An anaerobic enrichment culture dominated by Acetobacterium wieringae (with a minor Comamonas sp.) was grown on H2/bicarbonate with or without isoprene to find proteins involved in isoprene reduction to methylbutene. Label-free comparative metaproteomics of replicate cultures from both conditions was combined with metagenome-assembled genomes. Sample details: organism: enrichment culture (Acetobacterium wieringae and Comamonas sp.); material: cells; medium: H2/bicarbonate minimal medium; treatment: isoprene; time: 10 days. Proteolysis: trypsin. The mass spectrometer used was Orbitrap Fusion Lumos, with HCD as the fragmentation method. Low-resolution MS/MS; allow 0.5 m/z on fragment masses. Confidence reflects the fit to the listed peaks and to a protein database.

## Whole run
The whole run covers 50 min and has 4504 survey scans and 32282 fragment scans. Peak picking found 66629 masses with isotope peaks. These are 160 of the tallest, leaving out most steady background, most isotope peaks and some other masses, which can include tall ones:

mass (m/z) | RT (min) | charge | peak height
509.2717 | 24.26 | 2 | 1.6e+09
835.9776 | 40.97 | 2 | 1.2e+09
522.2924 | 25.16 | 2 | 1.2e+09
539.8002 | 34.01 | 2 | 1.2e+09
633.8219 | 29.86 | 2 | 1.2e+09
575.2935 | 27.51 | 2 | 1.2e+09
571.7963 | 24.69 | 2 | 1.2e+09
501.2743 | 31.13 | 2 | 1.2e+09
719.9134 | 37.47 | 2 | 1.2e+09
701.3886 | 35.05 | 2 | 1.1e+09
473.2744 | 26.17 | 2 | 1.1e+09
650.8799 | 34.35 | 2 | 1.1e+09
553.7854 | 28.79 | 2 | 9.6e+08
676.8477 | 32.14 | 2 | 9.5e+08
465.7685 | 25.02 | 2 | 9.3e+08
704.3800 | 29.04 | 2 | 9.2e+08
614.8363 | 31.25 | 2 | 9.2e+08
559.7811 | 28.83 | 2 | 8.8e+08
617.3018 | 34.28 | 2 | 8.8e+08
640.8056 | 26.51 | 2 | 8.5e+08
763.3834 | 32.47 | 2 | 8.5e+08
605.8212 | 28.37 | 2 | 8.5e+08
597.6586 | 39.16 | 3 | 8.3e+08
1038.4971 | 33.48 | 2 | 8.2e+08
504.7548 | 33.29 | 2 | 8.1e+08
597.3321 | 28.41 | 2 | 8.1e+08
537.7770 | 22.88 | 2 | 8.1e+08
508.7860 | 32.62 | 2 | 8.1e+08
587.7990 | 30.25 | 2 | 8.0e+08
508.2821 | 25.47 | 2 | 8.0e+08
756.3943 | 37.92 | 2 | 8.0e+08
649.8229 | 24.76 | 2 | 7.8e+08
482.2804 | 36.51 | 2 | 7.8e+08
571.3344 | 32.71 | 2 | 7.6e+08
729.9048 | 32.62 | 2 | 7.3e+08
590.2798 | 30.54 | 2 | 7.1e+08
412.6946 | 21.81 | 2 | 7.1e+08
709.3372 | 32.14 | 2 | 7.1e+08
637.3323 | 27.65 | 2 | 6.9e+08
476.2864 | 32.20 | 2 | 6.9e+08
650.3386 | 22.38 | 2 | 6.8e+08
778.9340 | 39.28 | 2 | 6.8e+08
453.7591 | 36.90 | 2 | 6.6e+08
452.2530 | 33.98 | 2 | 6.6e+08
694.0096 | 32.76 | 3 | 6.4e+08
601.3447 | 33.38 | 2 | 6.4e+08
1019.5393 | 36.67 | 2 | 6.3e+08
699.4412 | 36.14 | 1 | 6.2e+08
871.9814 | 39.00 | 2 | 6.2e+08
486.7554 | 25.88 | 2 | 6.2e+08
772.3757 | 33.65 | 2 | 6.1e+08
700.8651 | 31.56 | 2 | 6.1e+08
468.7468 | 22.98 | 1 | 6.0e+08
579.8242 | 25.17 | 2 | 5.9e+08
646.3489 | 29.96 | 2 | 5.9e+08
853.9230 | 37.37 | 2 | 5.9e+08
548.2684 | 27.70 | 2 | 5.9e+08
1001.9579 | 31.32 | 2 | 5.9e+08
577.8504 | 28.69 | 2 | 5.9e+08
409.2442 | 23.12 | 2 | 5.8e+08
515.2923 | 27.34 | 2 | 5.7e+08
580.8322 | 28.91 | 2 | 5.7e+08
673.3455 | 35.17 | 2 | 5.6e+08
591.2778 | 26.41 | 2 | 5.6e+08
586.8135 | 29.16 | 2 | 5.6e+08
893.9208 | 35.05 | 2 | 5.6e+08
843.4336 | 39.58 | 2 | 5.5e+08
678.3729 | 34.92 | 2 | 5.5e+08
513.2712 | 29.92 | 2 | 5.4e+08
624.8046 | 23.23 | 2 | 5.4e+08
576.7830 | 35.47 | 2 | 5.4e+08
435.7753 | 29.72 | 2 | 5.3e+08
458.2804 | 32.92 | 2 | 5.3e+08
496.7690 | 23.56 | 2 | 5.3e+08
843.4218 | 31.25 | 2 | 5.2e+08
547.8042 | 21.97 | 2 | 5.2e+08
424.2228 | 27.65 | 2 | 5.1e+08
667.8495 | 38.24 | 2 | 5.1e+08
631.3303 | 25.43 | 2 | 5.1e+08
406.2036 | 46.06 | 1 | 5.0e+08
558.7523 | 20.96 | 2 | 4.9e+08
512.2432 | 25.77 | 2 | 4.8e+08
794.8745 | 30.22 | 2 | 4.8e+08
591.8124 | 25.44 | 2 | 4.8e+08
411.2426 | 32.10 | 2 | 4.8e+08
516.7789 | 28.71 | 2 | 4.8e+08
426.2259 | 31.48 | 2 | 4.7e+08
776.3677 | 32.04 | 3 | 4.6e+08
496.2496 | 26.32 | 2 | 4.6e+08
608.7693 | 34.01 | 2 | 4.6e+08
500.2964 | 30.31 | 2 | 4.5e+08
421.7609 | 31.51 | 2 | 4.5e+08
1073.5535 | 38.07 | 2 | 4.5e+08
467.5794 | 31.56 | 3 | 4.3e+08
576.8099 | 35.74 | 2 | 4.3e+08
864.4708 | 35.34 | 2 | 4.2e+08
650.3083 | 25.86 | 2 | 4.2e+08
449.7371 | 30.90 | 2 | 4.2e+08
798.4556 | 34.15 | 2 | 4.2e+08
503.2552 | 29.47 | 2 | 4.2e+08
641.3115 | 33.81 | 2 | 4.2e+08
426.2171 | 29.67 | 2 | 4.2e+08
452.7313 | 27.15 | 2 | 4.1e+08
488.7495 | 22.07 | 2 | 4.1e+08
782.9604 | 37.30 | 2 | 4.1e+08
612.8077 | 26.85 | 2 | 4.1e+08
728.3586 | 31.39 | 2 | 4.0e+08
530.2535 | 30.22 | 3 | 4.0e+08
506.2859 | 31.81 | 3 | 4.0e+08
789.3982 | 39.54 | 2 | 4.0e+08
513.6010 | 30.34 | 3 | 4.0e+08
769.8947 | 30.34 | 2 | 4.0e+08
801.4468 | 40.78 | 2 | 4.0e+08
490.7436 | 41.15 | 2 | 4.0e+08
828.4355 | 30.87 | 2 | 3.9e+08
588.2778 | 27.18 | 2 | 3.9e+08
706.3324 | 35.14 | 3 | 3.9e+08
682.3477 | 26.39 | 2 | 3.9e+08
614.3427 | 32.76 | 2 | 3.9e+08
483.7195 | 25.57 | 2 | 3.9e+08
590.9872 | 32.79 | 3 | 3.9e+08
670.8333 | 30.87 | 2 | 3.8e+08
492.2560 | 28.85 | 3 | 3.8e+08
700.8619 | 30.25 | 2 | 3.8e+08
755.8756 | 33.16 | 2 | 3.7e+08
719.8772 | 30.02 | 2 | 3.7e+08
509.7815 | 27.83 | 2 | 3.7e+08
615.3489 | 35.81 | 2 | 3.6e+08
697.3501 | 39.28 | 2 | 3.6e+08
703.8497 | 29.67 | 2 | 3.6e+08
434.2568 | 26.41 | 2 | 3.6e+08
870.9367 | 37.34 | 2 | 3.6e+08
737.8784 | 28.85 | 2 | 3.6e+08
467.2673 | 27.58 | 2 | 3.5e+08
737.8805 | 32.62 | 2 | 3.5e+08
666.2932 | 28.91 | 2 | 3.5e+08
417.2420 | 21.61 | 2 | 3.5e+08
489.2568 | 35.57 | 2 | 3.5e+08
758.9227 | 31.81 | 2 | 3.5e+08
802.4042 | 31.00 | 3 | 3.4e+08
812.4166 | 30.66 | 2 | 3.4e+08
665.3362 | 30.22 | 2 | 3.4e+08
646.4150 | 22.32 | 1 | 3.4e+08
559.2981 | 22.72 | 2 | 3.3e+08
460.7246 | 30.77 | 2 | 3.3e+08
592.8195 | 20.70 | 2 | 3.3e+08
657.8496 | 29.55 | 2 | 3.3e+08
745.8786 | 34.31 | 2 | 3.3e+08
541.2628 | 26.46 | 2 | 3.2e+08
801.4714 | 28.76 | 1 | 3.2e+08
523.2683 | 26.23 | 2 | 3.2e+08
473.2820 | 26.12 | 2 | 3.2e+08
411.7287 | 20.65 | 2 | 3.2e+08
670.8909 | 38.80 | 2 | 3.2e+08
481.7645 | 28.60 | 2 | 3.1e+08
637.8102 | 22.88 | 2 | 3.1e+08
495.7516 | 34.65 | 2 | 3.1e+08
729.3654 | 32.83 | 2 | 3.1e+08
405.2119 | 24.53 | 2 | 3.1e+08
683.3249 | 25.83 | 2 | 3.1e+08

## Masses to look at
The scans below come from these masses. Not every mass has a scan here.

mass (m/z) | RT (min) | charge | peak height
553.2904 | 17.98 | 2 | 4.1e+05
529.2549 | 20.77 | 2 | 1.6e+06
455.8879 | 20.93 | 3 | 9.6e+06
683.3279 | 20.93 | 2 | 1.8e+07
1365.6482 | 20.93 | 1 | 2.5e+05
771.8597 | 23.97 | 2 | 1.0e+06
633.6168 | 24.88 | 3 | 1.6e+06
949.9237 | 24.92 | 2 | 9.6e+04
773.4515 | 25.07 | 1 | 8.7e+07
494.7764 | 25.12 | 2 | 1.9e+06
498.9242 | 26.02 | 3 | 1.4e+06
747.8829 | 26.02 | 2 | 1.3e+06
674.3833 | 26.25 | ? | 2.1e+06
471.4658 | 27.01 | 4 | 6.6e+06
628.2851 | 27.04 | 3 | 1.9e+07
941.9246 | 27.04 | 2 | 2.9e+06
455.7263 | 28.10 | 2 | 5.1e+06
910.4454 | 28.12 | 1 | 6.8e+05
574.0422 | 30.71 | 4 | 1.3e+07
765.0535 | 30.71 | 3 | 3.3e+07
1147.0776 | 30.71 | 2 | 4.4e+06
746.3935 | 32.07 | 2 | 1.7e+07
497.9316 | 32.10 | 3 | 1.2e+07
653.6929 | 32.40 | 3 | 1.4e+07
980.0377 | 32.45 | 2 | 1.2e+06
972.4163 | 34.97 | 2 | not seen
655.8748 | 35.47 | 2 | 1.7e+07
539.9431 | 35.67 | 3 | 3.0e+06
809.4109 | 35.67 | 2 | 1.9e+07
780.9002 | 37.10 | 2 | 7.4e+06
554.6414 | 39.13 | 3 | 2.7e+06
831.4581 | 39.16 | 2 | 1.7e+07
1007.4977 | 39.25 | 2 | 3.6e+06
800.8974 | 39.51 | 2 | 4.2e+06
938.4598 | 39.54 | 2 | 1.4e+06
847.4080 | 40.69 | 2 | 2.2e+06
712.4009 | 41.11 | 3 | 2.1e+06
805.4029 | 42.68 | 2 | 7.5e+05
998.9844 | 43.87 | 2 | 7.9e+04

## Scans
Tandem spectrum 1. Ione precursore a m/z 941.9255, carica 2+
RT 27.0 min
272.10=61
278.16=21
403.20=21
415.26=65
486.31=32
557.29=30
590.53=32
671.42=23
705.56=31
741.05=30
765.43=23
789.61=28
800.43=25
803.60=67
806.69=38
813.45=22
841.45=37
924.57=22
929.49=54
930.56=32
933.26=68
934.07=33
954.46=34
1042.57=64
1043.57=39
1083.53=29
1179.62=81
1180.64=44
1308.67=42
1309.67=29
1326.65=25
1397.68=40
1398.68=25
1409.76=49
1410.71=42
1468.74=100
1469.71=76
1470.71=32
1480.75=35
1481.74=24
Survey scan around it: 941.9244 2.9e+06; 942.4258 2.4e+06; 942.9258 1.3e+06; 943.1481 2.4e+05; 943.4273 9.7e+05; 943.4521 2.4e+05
Peptide call: AAEMATEHLEENAAHMK, probability 99%
Peak identities: 272.10 is b3, 278.16 is y2, 403.20 is b4, 415.26 is y3, 486.31 is y4, 557.29 is y5 or b6-H2O, 590.53 is y10++, 671.42 is y6, 705.56 is y12++, 741.05 is y13++, 800.43 is y7, 803.60 is b15++, 806.69 is y14++, 813.45 is a8, 841.45 is b8, 929.49 is y8, 930.56 is y8 M+1, 933.26 is prec-H2O++, 954.46 is b9, 1042.57 is y9, 1043.57 is y9 M+1, 1083.53 is b10, 1179.62 is y10, 1180.64 is y10 M+1, 1308.67 is y11, 1309.67 is y11 M+1, 1326.65 is b12, 1397.68 is b13, 1398.68 is b13 M+1, 1409.76 is y12, 1410.71 is y12 M+1, 1468.74 is b14, 1469.71 is b14 M+1, 1480.75 is y13, 1481.74 is y13 M+1

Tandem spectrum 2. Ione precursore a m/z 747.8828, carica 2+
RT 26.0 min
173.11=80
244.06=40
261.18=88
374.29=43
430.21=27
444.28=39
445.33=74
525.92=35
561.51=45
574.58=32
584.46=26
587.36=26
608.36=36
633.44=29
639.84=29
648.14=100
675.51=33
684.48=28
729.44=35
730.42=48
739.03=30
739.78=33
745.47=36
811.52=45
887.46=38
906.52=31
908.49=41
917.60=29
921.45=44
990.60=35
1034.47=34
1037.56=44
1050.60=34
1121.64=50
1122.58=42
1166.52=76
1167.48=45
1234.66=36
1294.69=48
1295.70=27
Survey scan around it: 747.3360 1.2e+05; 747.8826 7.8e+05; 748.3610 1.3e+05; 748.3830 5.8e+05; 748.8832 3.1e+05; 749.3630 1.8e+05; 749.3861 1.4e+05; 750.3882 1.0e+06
Peptide call: SLKEEYHYAINK, probability 99%
Peak identities: 173.11 is a2, 261.18 is y2, 374.29 is y3, 430.21 is a4, 444.28 is b7++, 445.33 is y4, 525.92 is b8++, 561.51 is b9++, 587.36 is b5, 608.36 is y5, 648.14 is y10++, 739.03 is prec-H2O++, 745.47 is y6, 887.46 is b7, 908.49 is y7, 1037.56 is y8, 1050.60 is b8, 1121.64 is b9, 1122.58 is b9 M+1, 1166.52 is y9, 1167.48 is y9 M+1, 1234.66 is b10, 1294.69 is y10, 1295.70 is y10 M+1

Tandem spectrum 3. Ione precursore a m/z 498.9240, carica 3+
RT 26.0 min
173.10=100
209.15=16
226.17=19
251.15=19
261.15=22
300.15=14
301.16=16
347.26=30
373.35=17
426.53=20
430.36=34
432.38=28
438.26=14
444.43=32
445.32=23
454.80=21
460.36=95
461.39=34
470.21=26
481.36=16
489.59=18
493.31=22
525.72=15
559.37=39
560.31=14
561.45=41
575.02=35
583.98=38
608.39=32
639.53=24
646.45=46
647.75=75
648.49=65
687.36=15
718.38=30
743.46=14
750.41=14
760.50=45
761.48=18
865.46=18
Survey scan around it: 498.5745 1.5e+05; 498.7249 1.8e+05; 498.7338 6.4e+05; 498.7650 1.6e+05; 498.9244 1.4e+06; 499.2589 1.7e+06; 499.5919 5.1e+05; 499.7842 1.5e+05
The same neutral mass as scan 2, at another charge and at about the same time. The peaks in common include scan 2's b7++, b8++, b9++, y2, y5 and y10++.
Peptide call: SLKEEYHYAINK, probability 99%
Peak identities: 173.10 is a2, 261.15 is y2, 301.16 is a3, 373.35 is y6++, 432.38 is y10+++, 444.43 is b7++, 454.80 is y7++, 470.21 is y11+++, 493.31 is prec-H2O+++, 525.72 is b8++, 561.45 is b9++, 583.98 is y9++, 608.39 is y5, 647.75 is y10++, 750.41 is b6

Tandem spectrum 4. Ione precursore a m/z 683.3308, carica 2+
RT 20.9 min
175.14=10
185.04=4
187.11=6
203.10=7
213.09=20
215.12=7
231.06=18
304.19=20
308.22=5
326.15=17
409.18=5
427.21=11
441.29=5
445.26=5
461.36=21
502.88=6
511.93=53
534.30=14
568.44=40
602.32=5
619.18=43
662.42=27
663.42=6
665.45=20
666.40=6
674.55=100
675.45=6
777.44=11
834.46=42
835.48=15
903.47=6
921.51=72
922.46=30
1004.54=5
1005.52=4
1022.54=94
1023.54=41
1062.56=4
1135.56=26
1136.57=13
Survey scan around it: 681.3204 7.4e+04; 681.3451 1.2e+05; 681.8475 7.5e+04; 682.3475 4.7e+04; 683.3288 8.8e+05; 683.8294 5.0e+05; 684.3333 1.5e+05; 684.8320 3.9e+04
Peptide call: ETITSGDKTEER, probability 99%
Peak identities: 175.14 is y1, 203.10 is a2, 213.09 is b2-H2O, 231.06 is b2, 304.19 is y2, 326.15 is b3-H2O, 427.21 is b4-H2O, 445.26 is b4, 461.36 is y8++, 502.88 is y9-H2O++, 511.93 is y9++, 534.30 is y4, 568.44 is y10++, 619.18 is y11++, 662.42 is y5, 663.42 is y5 M+1, 674.55 is prec-H2O++, 777.44 is y6, 834.46 is y7, 835.48 is y7 M+1, 903.47 is y8-H2O, 921.51 is y8, 922.46 is y8 M+1, 1004.54 is y9-H2O, 1022.54 is y9, 1023.54 is y9 M+1, 1062.56 is b10, 1135.56 is y10, 1136.57 is y10 M+1

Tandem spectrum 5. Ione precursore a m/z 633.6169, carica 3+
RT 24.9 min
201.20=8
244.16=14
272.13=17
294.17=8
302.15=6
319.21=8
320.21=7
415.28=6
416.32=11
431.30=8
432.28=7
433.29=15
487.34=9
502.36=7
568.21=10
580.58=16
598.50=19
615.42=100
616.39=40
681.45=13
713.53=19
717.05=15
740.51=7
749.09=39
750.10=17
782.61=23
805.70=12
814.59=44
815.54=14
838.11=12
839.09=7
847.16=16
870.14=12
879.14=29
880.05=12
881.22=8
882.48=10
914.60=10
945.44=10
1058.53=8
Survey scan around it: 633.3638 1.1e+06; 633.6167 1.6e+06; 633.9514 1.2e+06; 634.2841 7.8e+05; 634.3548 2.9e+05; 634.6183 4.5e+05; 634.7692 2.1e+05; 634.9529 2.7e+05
Relative to scan 1, the neutral mass is about 15.99 Da heavier. Shared peaks include scan 1's b3. Moved by the same mass: scan 1's y2 to 294.17, y3 to 431.30, y4 to 502.36, y8 to 945.44, y9 to 1058.53.
Peptide call: AAEMATEHLEENAAHM(ox)K, probability 99%
Peak identities: 244.16 is a3, 272.13 is b3, 294.17 is y2, 431.30 is y3, 502.36 is y4, 598.50 is y10++, 713.53 is y12++, 749.09 is y13++, 814.59 is y14++, 879.14 is y15++, 914.60 is y16++, 945.44 is y8, 1058.53 is y9

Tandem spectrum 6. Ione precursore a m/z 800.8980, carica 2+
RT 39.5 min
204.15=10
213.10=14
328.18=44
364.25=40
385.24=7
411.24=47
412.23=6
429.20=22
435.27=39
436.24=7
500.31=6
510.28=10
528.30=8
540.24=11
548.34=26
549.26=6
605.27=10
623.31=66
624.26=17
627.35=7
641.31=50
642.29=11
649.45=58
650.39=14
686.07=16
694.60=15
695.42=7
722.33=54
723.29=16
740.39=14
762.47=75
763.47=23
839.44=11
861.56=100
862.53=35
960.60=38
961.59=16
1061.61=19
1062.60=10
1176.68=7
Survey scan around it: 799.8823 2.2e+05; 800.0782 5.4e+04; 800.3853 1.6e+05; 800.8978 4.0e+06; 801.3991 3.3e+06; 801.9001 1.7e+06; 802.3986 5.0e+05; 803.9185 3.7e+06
Peptide call: (pyro)-QTPDDTVVLTLAC(cam)GK, probability 99%
Peak identities: 204.15 is y2, 213.10 is b2, 364.25 is y3, 435.27 is y4, 436.24 is y4 M+1, 540.24 is b5, 548.34 is y5, 549.26 is y5 M+1, 623.31 is b6-H2O, 641.31 is b6, 642.29 is b6 M+1, 649.45 is y6, 650.39 is y6 M+1, 686.07 is y13-H2O++, 722.33 is b7-H2O, 740.39 is b7, 762.47 is y7, 763.47 is y7 M+1, 839.44 is b8, 861.56 is y8, 862.53 is y8 M+1, 960.60 is y9, 961.59 is y9 M+1, 1061.61 is y10, 1062.60 is y10 M+1, 1176.68 is y11

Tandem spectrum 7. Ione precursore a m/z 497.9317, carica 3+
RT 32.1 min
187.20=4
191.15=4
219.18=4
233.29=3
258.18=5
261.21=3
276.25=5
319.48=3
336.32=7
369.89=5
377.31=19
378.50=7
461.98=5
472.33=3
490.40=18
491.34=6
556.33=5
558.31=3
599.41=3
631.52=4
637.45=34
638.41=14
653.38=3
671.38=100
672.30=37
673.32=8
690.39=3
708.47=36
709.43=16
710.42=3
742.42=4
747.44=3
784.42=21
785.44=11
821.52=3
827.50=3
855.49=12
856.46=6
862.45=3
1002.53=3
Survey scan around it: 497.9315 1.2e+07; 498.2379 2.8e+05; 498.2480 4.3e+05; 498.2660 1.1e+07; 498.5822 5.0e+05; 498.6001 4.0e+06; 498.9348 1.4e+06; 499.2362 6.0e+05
Peptide call: IRNDGDIAFLTEK, probability 99%
Peak identities: 258.18 is y2-H2O, 276.25 is y2, 336.32 is b6++, 377.31 is y3, 472.33 is y4-H2O, 490.40 is y4, 491.34 is y4 M+1, 556.33 is b5, 558.31 is b10++, 637.45 is y5, 638.41 is y5 M+1, 653.38 is b6-H2O, 671.38 is b6, 672.30 is b6 M+1, 708.47 is y6, 709.43 is y6 M+1, 784.42 is b7, 785.44 is b7 M+1, 821.52 is y7, 855.49 is b8, 856.46 is b8 M+1, 1002.53 is b9

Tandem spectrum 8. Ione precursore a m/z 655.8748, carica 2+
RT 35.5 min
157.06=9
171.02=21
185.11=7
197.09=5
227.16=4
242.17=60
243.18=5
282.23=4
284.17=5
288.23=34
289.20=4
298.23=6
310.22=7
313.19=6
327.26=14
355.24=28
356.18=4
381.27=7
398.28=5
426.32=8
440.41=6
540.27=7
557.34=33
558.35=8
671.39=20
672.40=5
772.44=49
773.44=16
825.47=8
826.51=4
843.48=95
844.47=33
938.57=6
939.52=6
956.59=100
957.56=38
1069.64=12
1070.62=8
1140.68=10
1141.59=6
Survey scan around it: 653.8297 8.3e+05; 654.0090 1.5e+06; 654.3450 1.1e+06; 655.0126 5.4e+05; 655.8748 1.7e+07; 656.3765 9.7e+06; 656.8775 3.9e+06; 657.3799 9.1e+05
Peptide call: GIAILATNPGDLR, probability 99%
Peak identities: 157.06 is y1-H2O, 171.02 is b2, 242.17 is b3, 288.23 is y2, 327.26 is a4, 355.24 is b4, 356.18 is b4 M+1, 440.41 is a5, 540.27 is y5-NH3, 557.34 is y5, 558.35 is y5 M+1, 671.39 is y6, 672.40 is y6 M+1, 772.44 is y7, 773.44 is y7 M+1, 825.47 is y8-H2O, 843.48 is y8, 844.47 is y8 M+1, 938.57 is y9-H2O, 956.59 is y9, 957.56 is y9 M+1, 1069.64 is y10, 1070.62 is y10 M+1, 1140.68 is y11, 1141.59 is y11 M+1

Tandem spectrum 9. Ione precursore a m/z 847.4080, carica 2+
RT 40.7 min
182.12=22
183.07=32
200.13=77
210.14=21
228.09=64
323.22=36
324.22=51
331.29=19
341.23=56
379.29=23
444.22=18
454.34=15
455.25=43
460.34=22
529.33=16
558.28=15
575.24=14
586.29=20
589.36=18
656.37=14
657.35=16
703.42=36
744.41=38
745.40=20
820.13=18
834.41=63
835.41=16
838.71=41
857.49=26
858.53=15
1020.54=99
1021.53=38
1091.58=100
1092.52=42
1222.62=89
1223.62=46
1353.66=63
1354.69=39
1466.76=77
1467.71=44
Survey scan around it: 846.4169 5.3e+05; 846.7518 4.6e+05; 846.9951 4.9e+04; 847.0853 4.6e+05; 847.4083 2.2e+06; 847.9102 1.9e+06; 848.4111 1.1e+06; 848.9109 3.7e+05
Peptide call: QVLMMAWMNEEALK, probability 99%
Peak identities: 200.13 is a2, 210.14 is b2-H2O, 228.09 is b2, 323.22 is b3-H2O, 324.22 is b3-NH3, 331.29 is y3, 341.23 is b3, 444.22 is a4, 454.34 is b4-H2O, 455.25 is b4-NH3, 460.34 is y4, 575.24 is a5, 586.29 is b5-NH3, 589.36 is y5, 656.37 is b6-H2O, 657.35 is b6-NH3, 703.42 is y6, 834.41 is y7, 835.41 is y7 M+1, 838.71 is prec-H2O++, 1020.54 is y8, 1021.53 is y8 M+1, 1091.58 is y9, 1092.52 is y9 M+1, 1222.62 is y10, 1223.62 is y10 M+1, 1353.66 is y11, 1354.69 is y11 M+1, 1466.76 is y12, 1467.71 is y12 M+1

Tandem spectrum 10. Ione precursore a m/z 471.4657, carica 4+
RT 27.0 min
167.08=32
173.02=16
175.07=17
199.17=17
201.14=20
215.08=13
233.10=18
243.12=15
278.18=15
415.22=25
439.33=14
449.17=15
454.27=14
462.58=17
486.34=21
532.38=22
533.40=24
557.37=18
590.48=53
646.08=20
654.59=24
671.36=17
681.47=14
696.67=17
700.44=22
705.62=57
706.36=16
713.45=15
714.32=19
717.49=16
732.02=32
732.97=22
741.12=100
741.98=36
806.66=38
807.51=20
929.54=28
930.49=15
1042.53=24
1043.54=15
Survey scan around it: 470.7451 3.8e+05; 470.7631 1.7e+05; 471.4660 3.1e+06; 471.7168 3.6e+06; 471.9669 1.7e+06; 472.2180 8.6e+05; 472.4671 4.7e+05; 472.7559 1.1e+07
Same neutral mass as scan 1, in a different charge state and at about the same time. Recurring here: scan 1's y4, y6, y8, y9, y10++, y12++, y13++ and y14++.
Peptide call: AAEMATEHLEENAAHMK, probability 99%
Peak identities: 278.18 is y2, 415.22 is y3, 486.34 is y4, 533.40 is b10-H2O++, 557.37 is y5, 590.48 is y10++, 671.36 is y6, 705.62 is y12++, 732.02 is y13-H2O++, 741.12 is y13++, 806.66 is y14++, 929.54 is y8, 930.49 is y8 M+1, 1042.53 is y9, 1043.54 is y9 M+1

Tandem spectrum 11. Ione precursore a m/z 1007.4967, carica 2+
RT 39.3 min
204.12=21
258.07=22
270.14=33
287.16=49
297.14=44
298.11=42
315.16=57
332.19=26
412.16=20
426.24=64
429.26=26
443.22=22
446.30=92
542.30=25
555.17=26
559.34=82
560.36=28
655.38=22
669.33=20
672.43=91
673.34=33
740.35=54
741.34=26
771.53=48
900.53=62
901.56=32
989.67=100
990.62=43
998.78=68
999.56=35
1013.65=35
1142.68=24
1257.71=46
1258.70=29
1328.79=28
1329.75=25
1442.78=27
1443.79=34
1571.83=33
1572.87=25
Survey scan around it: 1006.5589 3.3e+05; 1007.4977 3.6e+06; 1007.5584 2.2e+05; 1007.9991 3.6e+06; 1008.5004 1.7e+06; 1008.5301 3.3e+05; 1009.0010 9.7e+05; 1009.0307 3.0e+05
Peptide call: QWQENADEIEVLLNQGK, probability 99%
Peak identities: 204.12 is y2, 287.16 is a2, 297.14 is b2-H2O, 315.16 is b2, 332.19 is y3, 426.24 is b3-NH3, 429.26 is y4-NH3, 443.22 is b3, 446.30 is y4, 542.30 is y5-NH3, 555.17 is b4-NH3, 559.34 is y5, 560.36 is y5 M+1, 655.38 is y6-NH3, 669.33 is b5-NH3, 672.43 is y6, 673.34 is y6 M+1, 740.35 is b6-NH3, 741.34 is b6-NH3 M+1, 771.53 is y7, 900.53 is y8, 901.56 is y8 M+1, 998.78 is prec-H2O++, 1013.65 is y9, 1142.68 is y10, 1257.71 is y11, 1258.70 is y11 M+1, 1328.79 is y12, 1329.75 is y12 M+1, 1442.78 is y13, 1571.83 is y14, 1572.87 is y14 M+1

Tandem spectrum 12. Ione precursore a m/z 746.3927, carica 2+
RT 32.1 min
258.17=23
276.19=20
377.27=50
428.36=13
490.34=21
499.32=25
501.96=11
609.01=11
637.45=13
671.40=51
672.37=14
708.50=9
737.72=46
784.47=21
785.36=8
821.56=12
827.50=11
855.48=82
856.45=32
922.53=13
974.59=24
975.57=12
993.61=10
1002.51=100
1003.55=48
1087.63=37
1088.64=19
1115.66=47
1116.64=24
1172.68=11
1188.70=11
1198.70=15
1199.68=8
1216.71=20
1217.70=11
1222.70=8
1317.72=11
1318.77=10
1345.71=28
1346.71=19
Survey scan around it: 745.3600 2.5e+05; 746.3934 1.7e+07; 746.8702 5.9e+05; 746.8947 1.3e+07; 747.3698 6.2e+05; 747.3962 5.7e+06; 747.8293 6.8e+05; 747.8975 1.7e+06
Same neutral mass as scan 7, at another charge and at about the same time. Shared peaks include scan 7's b8, b9, y2, y3, y4, y5, y6 and y7.
Peptide call: IRNDGDIAFLTEK, probability 99%
Peak identities: 258.17 is y2-H2O, 276.19 is y2, 377.27 is y3, 428.36 is b8++, 490.34 is y4, 499.32 is b4, 501.96 is b9++, 609.01 is b11++, 637.45 is y5, 671.40 is b6, 672.37 is b6 M+1, 708.50 is y6, 737.72 is prec-H2O++, 784.47 is b7, 785.36 is b7 M+1, 821.56 is y7, 827.50 is a8, 855.48 is b8, 856.45 is b8 M+1, 974.59 is a9, 993.61 is y9, 1002.51 is b9, 1003.55 is b9 M+1, 1087.63 is a10, 1115.66 is b10, 1116.64 is b10 M+1, 1188.70 is a11, 1198.70 is b11-H2O, 1216.71 is b11, 1217.70 is b11 M+1, 1222.70 is y11, 1317.72 is a12, 1345.71 is b12, 1346.71 is b12 M+1

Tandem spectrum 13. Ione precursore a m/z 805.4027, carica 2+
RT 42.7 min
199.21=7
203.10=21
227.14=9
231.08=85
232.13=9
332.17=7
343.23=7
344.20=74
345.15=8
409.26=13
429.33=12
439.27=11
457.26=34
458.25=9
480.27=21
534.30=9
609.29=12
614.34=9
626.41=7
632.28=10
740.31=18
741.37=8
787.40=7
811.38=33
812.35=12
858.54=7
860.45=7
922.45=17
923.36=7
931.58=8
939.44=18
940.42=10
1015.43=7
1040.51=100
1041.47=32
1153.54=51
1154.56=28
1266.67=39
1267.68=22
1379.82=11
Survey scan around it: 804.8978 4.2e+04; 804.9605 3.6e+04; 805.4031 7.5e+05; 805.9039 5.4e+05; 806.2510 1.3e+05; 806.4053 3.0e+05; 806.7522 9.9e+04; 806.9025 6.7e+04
Peptide call: TEILITQAMEAMMK, probability 99%
Peak identities: 203.10 is a2, 231.08 is b2, 344.20 is b3, 409.26 is y3, 429.33 is a4, 439.27 is b4-H2O, 457.26 is b4, 458.25 is b4 M+1, 480.27 is y4, 609.29 is y5, 740.31 is y6, 741.37 is y6 M+1, 811.38 is y7, 812.35 is y7 M+1, 922.45 is y8-NH3, 923.36 is y8-NH3 M+1, 939.44 is y8, 940.42 is y8 M+1, 1040.51 is y9, 1041.47 is y9 M+1, 1153.54 is y10, 1154.56 is y10 M+1, 1266.67 is y11, 1267.68 is y11 M+1, 1379.82 is y12

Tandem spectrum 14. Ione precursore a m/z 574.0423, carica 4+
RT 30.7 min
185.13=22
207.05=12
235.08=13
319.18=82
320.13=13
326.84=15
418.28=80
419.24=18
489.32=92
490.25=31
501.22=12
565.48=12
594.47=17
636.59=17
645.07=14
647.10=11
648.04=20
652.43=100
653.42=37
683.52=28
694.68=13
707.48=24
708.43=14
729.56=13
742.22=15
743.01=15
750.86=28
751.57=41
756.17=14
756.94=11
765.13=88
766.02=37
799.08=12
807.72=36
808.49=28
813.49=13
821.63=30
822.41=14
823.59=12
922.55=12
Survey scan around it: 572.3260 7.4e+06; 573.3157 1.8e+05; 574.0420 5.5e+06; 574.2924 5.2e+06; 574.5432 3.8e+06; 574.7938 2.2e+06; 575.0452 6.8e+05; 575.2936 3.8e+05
Peptide call: LVEDHITNKEDAYIYAVGSR, probability 99%
Peak identities: 185.13 is a2, 319.18 is y3, 326.84 is y6++, 418.28 is y4, 419.24 is y4 M+1, 489.32 is y5, 490.25 is y5 M+1, 594.47 is b5, 648.04 is b11++, 652.43 is y6, 653.42 is y6 M+1, 683.52 is b12++, 694.68 is y18+++, 707.48 is b6, 708.43 is b6 M+1, 765.13 is b13++, 821.63 is b14++, 922.55 is b8

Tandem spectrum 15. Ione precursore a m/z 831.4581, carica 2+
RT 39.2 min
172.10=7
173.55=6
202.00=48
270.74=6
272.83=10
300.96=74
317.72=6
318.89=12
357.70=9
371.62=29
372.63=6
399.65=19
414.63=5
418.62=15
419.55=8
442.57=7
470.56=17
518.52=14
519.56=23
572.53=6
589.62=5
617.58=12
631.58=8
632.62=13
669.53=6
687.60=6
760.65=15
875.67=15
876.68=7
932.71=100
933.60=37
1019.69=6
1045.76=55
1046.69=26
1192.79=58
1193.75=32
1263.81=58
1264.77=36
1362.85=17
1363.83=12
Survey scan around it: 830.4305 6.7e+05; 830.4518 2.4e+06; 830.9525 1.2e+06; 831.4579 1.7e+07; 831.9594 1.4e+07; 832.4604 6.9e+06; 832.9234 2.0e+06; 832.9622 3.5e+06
Peptide call: AEVVAFLGDQLTTAVK, probability 99%
Peak identities: 399.65 is b4, 418.62 is y4, 442.57 is a5, 470.56 is b5, 519.56 is y5, 589.62 is a6, 617.58 is b6, 632.62 is y6, 760.65 is y7, 875.67 is y8, 876.68 is y8 M+1, 932.71 is y9, 933.60 is y9 M+1, 1045.76 is y10, 1046.69 is y10 M+1, 1192.79 is y11, 1193.75 is y11 M+1, 1263.81 is y12, 1264.77 is y12 M+1, 1362.85 is y13, 1363.83 is y13 M+1

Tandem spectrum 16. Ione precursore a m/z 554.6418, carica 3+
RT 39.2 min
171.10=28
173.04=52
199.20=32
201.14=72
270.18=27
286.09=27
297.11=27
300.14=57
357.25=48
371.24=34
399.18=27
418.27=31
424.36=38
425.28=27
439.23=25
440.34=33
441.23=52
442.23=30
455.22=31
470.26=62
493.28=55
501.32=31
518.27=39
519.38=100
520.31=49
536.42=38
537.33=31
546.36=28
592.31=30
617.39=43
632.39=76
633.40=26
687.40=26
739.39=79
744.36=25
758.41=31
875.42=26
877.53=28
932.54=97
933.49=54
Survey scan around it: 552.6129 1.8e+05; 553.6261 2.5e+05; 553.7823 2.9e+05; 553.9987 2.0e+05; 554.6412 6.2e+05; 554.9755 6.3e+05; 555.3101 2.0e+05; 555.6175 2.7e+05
The same neutral mass as scan 15, in a different charge state and at about the same time. Shared peaks include that scan's b4, b5, b6, y4, y5, y6, y8 and y9.
Peptide call: AEVVAFLGDQLTTAVK, probability 99%
Peak identities: 173.04 is a2, 201.14 is b2, 300.14 is b3, 399.18 is b4, 418.27 is y4, 470.26 is b5, 519.38 is y5, 617.39 is b6, 632.39 is y6, 633.40 is y6 M+1, 758.41 is b15++, 875.42 is y8, 932.54 is y9, 933.49 is y9 M+1

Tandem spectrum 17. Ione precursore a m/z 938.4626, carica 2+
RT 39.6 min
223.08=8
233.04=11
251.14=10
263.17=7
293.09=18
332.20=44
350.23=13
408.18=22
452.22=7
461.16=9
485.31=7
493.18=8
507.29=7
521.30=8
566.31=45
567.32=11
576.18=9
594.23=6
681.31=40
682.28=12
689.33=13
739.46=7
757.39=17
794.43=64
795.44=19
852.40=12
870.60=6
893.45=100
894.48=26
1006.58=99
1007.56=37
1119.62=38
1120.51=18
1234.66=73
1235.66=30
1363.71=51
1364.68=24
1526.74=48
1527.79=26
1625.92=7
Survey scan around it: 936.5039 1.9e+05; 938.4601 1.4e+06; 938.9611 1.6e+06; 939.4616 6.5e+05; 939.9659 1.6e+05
Peptide call: YSVYEDIIVLDNNYR, probability 99%
Peak identities: 223.08 is a2, 233.04 is b2-H2O, 251.14 is b2, 332.20 is b3-H2O, 350.23 is b3, 452.22 is y3, 485.31 is a4, 566.31 is y4, 567.32 is y4 M+1, 681.31 is y5, 682.28 is y5 M+1, 739.46 is b6-H2O, 757.39 is b6, 794.43 is y6, 795.44 is y6 M+1, 852.40 is b7-H2O, 870.60 is b7, 893.45 is y7, 894.48 is y7 M+1, 1006.58 is y8, 1007.56 is y8 M+1, 1119.62 is y9, 1120.51 is y9 M+1, 1234.66 is y10, 1235.66 is y10 M+1, 1363.71 is y11, 1364.68 is y11 M+1, 1526.74 is y12, 1527.79 is y12 M+1, 1625.92 is y13

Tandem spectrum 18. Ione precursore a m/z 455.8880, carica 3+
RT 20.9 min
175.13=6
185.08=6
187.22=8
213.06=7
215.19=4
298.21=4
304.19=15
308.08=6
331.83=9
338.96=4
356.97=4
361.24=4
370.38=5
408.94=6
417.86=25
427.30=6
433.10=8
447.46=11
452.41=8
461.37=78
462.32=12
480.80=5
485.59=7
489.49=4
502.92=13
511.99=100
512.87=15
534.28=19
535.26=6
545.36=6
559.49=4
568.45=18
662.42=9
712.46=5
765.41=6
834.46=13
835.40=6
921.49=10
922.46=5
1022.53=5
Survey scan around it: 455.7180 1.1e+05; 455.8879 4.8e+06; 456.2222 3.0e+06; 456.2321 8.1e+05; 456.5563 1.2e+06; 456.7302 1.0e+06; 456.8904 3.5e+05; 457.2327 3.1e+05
Same neutral mass as scan 4, in a different charge state and at about the same time. Recurring here: that scan's y4, y5, y7, y8, y8++, y9, y9++ and y10++.
Peptide call: ETITSGDKTEER, probability 99%
Peak identities: 175.13 is y1, 213.06 is b2-H2O, 304.19 is y2, 331.83 is y5++, 417.86 is y7++, 427.30 is b4-H2O, 433.10 is y3, 452.41 is y8-H2O++, 461.37 is y8++, 502.92 is y9-H2O++, 511.99 is y9++, 534.28 is y4, 535.26 is y4 M+1, 559.49 is y10-H2O++, 568.45 is y10++, 662.42 is y5, 834.46 is y7, 835.40 is y7 M+1, 921.49 is y8, 922.46 is y8 M+1, 1022.53 is y9

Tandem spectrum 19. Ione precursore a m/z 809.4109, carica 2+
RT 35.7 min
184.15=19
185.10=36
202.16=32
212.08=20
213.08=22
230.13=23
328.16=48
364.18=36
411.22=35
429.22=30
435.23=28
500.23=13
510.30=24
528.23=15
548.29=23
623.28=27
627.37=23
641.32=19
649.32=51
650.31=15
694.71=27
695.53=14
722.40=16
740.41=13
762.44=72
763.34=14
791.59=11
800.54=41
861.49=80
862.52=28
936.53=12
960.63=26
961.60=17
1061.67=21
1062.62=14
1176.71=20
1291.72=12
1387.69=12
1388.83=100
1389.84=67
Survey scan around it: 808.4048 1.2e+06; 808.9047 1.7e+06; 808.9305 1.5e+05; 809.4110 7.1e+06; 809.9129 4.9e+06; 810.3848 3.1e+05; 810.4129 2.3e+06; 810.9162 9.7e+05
Relative to scan 6, the neutral mass is about 17.03 Da heavier. The peaks in common include that scan's y4, y5, y6, y7, y8, y9, y10 and y11. Moved by the same mass: scan 6's b2 to 230.13.
Peptide call: QTPDDTVVLTLAC(cam)GK, probability 99%
Peak identities: 202.16 is a2, 212.08 is b2-H2O, 213.08 is b2-NH3, 230.13 is b2, 364.18 is y3, 435.23 is y4, 548.29 is y5, 641.32 is b6-NH3, 649.32 is y6, 650.31 is y6 M+1, 740.41 is b7-NH3, 762.44 is y7, 763.34 is y7 M+1, 800.54 is prec-H2O++, 861.49 is y8, 862.52 is y8 M+1, 960.63 is y9, 961.60 is y9 M+1, 1061.67 is y10, 1062.62 is y10 M+1, 1176.71 is y11, 1291.72 is y12, 1388.83 is y13, 1389.84 is y13 M+1

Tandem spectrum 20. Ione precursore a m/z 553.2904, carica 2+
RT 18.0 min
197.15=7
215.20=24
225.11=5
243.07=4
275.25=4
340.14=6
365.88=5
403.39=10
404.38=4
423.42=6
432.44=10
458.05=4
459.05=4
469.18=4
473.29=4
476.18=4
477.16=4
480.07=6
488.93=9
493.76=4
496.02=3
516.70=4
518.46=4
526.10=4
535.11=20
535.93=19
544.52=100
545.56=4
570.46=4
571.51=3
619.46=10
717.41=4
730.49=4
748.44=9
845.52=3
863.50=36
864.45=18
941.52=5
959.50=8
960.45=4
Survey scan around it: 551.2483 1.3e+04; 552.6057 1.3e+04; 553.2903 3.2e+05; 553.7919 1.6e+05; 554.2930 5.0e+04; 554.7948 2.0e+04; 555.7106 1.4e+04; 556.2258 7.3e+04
Peptide call: EIDETDKKK, probability 99%
Peak identities: 215.20 is a2, 225.11 is b2-H2O, 243.07 is b2, 275.25 is y2, 340.14 is b3-H2O, 403.39 is y3, 404.38 is y3 M+1, 432.44 is y7++, 469.18 is b4-H2O, 488.93 is y8++, 518.46 is y4, 544.52 is prec-H2O++, 619.46 is y5, 730.49 is y6-H2O, 748.44 is y6, 845.52 is y7-H2O, 863.50 is y7, 864.45 is y7 M+1, 941.52 is b8-H2O, 959.50 is b8, 960.45 is b8 M+1

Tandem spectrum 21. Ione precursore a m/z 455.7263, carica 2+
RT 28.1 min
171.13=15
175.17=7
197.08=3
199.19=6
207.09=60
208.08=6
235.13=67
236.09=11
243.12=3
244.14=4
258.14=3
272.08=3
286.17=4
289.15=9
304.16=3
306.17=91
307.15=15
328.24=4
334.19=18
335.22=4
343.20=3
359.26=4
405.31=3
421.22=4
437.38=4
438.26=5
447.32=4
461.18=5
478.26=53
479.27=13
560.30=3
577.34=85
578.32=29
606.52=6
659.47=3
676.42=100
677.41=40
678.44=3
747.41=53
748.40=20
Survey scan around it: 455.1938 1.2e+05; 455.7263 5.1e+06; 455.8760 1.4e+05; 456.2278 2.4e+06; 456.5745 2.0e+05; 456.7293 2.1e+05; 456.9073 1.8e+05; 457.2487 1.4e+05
Peptide call: YAVVGDMR, probability 99%
Peak identities: 175.17 is y1, 207.09 is a2, 235.13 is b2, 289.15 is y2-NH3 or y5++, 306.17 is y2 or a3, 334.19 is b3, 405.31 is a4, 421.22 is y3, 461.18 is y4-NH3, 478.26 is y4, 479.27 is y4 M+1, 560.30 is y5-NH3, 577.34 is y5, 578.32 is y5 M+1, 676.42 is y6, 677.41 is y6 M+1, 747.41 is y7, 748.40 is y7 M+1

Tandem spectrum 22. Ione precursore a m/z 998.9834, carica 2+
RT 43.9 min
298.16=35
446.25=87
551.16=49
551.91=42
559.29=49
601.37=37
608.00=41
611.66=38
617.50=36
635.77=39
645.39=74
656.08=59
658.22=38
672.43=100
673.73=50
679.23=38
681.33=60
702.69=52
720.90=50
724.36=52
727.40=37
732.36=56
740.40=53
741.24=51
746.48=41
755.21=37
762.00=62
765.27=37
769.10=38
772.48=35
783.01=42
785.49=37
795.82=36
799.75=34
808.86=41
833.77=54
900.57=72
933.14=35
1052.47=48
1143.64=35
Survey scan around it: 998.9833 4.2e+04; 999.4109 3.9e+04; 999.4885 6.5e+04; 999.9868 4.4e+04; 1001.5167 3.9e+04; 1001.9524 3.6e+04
Relative to scan 11, the neutral mass is about 17.03 Da lighter. The peaks in common include scan 11's y4, y5, y6 and y8. Moved by the same mass: that scan's b2 to 298.16.
Peptide call: (pyro)-QWQENADEIEVLLNQGK, probability 90%
Peak identities: 298.16 is b2, 446.25 is y4, 559.29 is y5, 672.43 is y6, 740.40 is b6, 900.57 is y8

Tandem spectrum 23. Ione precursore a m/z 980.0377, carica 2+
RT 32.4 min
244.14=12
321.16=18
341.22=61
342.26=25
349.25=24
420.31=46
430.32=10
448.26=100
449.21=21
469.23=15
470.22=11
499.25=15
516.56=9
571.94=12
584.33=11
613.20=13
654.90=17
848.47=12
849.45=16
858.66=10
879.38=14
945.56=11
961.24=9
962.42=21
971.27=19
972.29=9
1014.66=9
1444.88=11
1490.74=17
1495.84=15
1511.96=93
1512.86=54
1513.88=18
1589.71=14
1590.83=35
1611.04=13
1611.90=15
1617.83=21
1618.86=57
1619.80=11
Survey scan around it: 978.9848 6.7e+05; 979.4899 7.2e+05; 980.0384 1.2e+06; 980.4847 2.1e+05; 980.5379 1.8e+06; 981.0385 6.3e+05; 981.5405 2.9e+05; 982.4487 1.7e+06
Peptide call: GPGHVPLDQIQTTVQLQK, probability 90%
Peak identities: 321.16 is a4, 349.25 is b4, 420.31 is a5, 430.32 is b5-H2O, 448.26 is b5, 449.21 is b5 M+1, 516.56 is y4, 571.94 is b11++, 945.56 is y8, 971.27 is prec-H2O++, 1014.66 is b10, 1511.96 is y13, 1512.86 is y13 M+1, 1611.04 is y14, 1611.90 is y14 M+1

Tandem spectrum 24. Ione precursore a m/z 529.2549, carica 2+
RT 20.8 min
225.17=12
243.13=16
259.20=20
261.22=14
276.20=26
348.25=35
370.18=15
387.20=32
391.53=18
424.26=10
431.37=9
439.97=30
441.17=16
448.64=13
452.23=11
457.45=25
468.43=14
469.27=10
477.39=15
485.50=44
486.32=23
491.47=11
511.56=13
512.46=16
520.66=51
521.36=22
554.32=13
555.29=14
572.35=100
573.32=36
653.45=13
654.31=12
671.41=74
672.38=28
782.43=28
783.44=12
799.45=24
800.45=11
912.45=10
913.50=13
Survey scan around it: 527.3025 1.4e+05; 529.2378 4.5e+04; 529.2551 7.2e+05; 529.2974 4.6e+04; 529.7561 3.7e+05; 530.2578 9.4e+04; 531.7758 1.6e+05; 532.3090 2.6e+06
Peptide call: SGNQVSHSNK, probability 99%
Peak identities: 243.13 is y2-H2O, 259.20 is b3, 261.22 is y2, 348.25 is y3, 370.18 is b4-NH3, 387.20 is b4, 457.45 is y8++, 485.50 is y4 or y9++, 520.66 is prec-H2O++, 554.32 is y5-H2O, 555.29 is b6-H2O or y5-NH3, 572.35 is y5, 671.41 is y6, 672.38 is y6 M+1, 782.43 is y7-NH3, 783.44 is y7-NH3 M+1, 799.45 is y7, 800.45 is y7 M+1, 913.50 is y8

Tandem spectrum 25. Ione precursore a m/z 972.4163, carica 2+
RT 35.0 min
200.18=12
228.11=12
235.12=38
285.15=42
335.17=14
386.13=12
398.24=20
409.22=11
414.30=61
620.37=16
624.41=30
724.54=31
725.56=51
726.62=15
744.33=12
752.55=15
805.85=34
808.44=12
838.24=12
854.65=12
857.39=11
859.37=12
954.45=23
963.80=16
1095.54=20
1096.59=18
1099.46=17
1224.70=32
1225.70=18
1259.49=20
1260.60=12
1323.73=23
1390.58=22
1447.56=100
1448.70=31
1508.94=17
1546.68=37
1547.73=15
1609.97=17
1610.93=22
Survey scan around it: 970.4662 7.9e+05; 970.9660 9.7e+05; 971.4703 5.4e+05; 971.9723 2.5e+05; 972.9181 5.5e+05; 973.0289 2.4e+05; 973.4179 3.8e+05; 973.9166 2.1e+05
Peptide call: GINIVGMC(cam)C(cam)TGNEMTMR, probability 90%
Peak identities: 285.15 is b3, 398.24 is b4, 724.54 is y12++, 838.24 is y7, 1099.46 is y9, 1259.49 is y10, 1260.60 is y10 M+1, 1390.58 is y11, 1447.56 is y12, 1448.70 is y12 M+1, 1546.68 is y13, 1547.73 is y13 M+1

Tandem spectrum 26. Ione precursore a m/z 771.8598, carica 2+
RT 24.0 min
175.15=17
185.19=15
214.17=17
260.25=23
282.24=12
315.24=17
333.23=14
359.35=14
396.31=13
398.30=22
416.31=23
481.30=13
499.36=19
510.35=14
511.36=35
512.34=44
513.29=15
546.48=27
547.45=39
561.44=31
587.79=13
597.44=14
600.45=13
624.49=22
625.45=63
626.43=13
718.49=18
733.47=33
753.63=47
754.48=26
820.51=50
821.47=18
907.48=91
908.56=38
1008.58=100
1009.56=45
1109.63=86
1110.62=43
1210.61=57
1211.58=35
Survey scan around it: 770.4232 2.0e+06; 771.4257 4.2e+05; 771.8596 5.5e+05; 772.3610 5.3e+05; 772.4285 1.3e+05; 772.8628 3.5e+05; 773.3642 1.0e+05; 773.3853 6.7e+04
Peptide call: SSGTTTTSSGDSDVIK, probability 99%
Peak identities: 175.15 is b2, 214.17 is b3-H2O, 260.25 is y2, 315.24 is b4-H2O, 333.23 is b4, 359.35 is y3, 416.31 is b5-H2O, 546.48 is y11-H2O++, 561.44 is y5, 733.47 is y7, 820.51 is y8, 821.47 is y8 M+1, 907.48 is y9, 908.56 is y9 M+1, 1008.58 is y10, 1009.56 is y10 M+1, 1109.63 is y11, 1110.62 is y11 M+1, 1210.61 is y12, 1211.58 is y12 M+1

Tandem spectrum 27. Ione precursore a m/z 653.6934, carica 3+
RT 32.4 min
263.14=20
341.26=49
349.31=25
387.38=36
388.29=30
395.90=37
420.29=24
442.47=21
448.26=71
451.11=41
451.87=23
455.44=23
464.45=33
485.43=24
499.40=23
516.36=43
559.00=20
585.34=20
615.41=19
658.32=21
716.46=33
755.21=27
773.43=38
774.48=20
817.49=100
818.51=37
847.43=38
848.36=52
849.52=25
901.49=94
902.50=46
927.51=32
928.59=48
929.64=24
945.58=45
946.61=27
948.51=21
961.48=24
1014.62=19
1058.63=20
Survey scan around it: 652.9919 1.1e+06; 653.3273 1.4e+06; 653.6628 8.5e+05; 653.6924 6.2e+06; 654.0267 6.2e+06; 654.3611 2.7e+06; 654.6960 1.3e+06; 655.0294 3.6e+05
Same neutral mass as scan 23, in a different charge state and at about the same time. Recurring here: scan 23's b4, b5, b10, y4 and y8.
Peptide call: GPGHVPLDQIQTTVQLQK, probability 99%
Peak identities: 349.31 is b4, 387.38 is b8++, 388.29 is y3, 420.29 is a5, 442.47 is b9-H2O++, 448.26 is b5, 451.11 is b9++, 516.36 is y4, 615.41 is y5, 658.32 is b7, 716.46 is y6, 773.43 is b8, 774.48 is b8 M+1, 817.49 is y7, 818.51 is y7 M+1, 901.49 is b9, 902.50 is b9 M+1, 928.59 is y8-NH3, 929.64 is y8-NH3 M+1, 945.58 is y8, 946.61 is y8 M+1, 1014.62 is b10, 1058.63 is y9

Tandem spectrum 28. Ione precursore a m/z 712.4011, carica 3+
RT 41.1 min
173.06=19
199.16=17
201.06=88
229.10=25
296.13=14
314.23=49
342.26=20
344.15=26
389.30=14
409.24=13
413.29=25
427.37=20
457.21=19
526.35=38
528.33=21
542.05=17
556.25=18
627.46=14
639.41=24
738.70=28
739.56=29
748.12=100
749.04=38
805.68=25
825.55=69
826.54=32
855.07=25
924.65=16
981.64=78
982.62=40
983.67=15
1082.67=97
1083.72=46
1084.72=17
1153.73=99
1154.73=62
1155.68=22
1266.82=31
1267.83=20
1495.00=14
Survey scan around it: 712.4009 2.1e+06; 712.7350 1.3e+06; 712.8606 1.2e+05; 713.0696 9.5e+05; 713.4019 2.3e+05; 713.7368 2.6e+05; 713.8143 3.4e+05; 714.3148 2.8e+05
Peptide call: EAIIVDPMLATGVSVIHTIR, probability 99%
Peak identities: 173.06 is a2, 201.06 is b2, 296.13 is b3-H2O, 314.23 is b3, 389.30 is y3, 409.24 is b4-H2O, 413.29 is y7++, 427.37 is b4, 526.35 is y4 or b5, 542.05 is y10++, 639.41 is y5, 748.12 is y14++, 805.68 is y15++ or b16++, 825.55 is y7, 826.54 is y7 M+1, 855.07 is y16++, 924.65 is y8, 981.64 is y9, 1082.67 is y10, 1083.72 is y10 M+1, 1153.73 is y11, 1154.73 is y11 M+1, 1266.82 is y12, 1267.83 is y12 M+1, 1495.00 is y14

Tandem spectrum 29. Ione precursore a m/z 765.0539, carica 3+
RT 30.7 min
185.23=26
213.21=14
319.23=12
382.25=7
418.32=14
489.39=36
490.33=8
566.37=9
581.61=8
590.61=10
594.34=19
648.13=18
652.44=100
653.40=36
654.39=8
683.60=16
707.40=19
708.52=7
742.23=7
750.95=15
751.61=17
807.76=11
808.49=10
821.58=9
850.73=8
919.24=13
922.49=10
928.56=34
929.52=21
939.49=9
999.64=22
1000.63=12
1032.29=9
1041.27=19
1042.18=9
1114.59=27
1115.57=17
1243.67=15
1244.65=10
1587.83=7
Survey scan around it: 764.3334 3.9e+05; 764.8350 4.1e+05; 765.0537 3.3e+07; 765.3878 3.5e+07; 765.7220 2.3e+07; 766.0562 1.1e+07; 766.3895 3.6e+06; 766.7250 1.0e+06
The same neutral mass as scan 14, at another charge and at about the same time. The peaks in common include scan 14's b8, b11++, b12++, b14++, y3, y4, y5 and y6.
Peptide call: LVEDHITNKEDAYIYAVGSR, probability 99%
Peak identities: 185.23 is a2, 213.21 is b2, 319.23 is y3, 418.32 is y4, 489.39 is y5, 490.33 is y5 M+1, 566.37 is a5, 581.61 is b10-H2O++, 590.61 is b10++, 594.34 is b5, 648.13 is b11++, 652.44 is y6, 653.40 is y6 M+1, 683.60 is b12++, 707.40 is b6, 708.52 is b6 M+1, 808.49 is b7, 821.58 is b14++, 850.73 is y15++, 919.24 is y16++, 922.49 is b8, 928.56 is y8, 929.52 is y8 M+1, 999.64 is y9, 1000.63 is y9 M+1, 1032.29 is y18-H2O++, 1041.27 is y18++, 1114.59 is y10, 1115.57 is y10 M+1, 1243.67 is y11, 1244.65 is y11 M+1

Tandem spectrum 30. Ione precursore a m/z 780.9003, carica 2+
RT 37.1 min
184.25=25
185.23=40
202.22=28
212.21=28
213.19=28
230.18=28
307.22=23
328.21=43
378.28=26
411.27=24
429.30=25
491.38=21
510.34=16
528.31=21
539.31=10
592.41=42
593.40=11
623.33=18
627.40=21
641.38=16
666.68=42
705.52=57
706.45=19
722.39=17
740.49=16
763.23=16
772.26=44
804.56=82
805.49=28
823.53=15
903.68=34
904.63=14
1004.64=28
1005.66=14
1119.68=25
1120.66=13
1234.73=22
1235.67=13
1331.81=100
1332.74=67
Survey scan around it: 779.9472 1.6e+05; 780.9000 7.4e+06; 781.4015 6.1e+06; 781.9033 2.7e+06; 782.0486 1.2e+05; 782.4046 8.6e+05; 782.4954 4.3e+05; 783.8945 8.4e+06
Compared with scan 19, the neutral mass is about 57.02 Da lighter. The peaks in common include that scan's b2. Moved by the same mass: that scan's y3 to 307.22, y4 to 378.28, y5 to 491.38, y6 to 592.41, y7 to 705.52.
Peptide call: QTPDDTVVLTLACGK, probability 99%
Peak identities: 202.22 is a2, 212.21 is b2-H2O, 213.19 is b2-NH3, 230.18 is b2, 307.22 is y3, 378.28 is y4, 491.38 is y5, 539.31 is b5-H2O, 592.41 is y6, 593.40 is y6 M+1, 641.38 is b6-NH3, 666.68 is y13++, 705.52 is y7, 706.45 is y7 M+1, 740.49 is b7-NH3, 772.26 is prec-H2O++, 804.56 is y8, 805.49 is y8 M+1, 903.68 is y9, 904.63 is y9 M+1, 1004.64 is y10, 1005.66 is y10 M+1, 1119.68 is y11, 1120.66 is y11 M+1, 1234.73 is y12, 1235.67 is y12 M+1, 1331.81 is y13, 1332.74 is y13 M+1

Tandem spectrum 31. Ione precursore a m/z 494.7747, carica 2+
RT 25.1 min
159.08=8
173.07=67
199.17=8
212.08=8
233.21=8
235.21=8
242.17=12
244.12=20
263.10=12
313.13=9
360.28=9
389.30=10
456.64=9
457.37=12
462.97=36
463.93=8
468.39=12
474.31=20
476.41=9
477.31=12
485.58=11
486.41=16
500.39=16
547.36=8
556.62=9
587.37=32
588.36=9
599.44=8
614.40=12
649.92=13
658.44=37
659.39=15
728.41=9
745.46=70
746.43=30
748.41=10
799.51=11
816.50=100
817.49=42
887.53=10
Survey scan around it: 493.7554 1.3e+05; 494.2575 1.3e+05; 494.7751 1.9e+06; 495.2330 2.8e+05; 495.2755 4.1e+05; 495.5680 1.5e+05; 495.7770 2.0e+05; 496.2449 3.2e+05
Peptide call: TAASALNNVK, probability 99%
Peak identities: 173.07 is b2, 244.12 is b3, 313.13 is b4-H2O, 360.28 is y3, 457.37 is y4-NH3, 474.31 is y4, 587.37 is y5, 588.36 is y5 M+1, 658.44 is y6, 659.39 is y6 M+1, 728.41 is y7-NH3, 745.46 is y7, 746.43 is y7 M+1, 799.51 is y8-NH3, 816.50 is y8, 817.49 is y8 M+1, 887.53 is y9

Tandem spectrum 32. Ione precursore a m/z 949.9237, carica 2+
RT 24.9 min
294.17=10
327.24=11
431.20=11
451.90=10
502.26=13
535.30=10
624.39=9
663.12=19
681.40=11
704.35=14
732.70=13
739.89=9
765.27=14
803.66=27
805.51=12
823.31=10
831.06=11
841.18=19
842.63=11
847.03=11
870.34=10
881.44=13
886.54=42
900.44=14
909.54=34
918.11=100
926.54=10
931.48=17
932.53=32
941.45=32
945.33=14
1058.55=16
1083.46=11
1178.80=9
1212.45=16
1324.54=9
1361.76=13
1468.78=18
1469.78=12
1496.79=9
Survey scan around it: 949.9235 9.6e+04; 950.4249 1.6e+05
The same neutral mass as scan 5, at another charge and at about the same time. Recurring here: scan 5's y2, y3, y4, y8 and y9.
Peptide call: AAEMATEHLEENAAHM(ox)K, probability 99%
Peak identities: 294.17 is y2, 431.20 is y3, 502.26 is y4, 663.12 is y11++, 704.35 is b7, 803.66 is b15++, 805.51 is y14-H2O++, 823.31 is b8-H2O, 841.18 is b8, 945.33 is y8, 1058.55 is y9, 1083.46 is b10, 1212.45 is b11, 1324.54 is y11, 1468.78 is b14, 1469.78 is b14 M+1, 1496.79 is y13

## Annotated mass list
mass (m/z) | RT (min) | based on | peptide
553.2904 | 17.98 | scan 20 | EIDETDKKK
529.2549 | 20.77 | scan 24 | SGNQVSHSNK
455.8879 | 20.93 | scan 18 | ETITSGDKTEER
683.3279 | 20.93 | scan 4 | ETITSGDKTEER
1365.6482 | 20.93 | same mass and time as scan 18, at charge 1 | ETITSGDKTEER
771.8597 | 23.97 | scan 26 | SSGTTTTSSGDSDVIK
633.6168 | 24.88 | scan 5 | AAEMATEHLEENAAHM(ox)K
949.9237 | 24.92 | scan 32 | AAEMATEHLEENAAHM(ox)K
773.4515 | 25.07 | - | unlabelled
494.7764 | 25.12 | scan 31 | TAASALNNVK
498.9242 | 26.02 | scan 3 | SLKEEYHYAINK
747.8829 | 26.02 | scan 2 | SLKEEYHYAINK
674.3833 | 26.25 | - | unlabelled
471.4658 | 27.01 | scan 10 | AAEMATEHLEENAAHMK
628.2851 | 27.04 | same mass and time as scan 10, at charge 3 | AAEMATEHLEENAAHMK
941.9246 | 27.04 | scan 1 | AAEMATEHLEENAAHMK
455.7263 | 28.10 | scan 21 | YAVVGDMR
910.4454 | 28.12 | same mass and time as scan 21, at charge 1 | YAVVGDMR
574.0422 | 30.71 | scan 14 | LVEDHITNKEDAYIYAVGSR
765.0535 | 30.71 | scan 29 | LVEDHITNKEDAYIYAVGSR
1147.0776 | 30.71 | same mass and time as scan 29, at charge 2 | LVEDHITNKEDAYIYAVGSR
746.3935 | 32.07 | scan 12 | IRNDGDIAFLTEK
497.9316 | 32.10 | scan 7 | IRNDGDIAFLTEK
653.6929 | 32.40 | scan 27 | GPGHVPLDQIQTTVQLQK
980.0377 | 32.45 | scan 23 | GPGHVPLDQIQTTVQLQK
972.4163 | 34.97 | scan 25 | GINIVGMC(cam)C(cam)TGNEMTMR
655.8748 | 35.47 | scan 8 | GIAILATNPGDLR
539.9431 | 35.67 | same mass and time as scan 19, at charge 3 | QTPDDTVVLTLAC(cam)GK
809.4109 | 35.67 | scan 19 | QTPDDTVVLTLAC(cam)GK
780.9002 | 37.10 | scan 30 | QTPDDTVVLTLACGK
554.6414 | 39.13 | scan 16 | AEVVAFLGDQLTTAVK
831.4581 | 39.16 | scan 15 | AEVVAFLGDQLTTAVK
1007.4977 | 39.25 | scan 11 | QWQENADEIEVLLNQGK
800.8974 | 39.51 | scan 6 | (pyro)-QTPDDTVVLTLAC(cam)GK
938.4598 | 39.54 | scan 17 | YSVYEDIIVLDNNYR
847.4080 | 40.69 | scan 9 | QVLMMAWMNEEALK
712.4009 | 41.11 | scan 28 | EAIIVDPMLATGVSVIHTIR
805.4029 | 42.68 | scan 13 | TEILITQAMEAMMK
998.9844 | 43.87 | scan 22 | (pyro)-QWQENADEIEVLLNQGK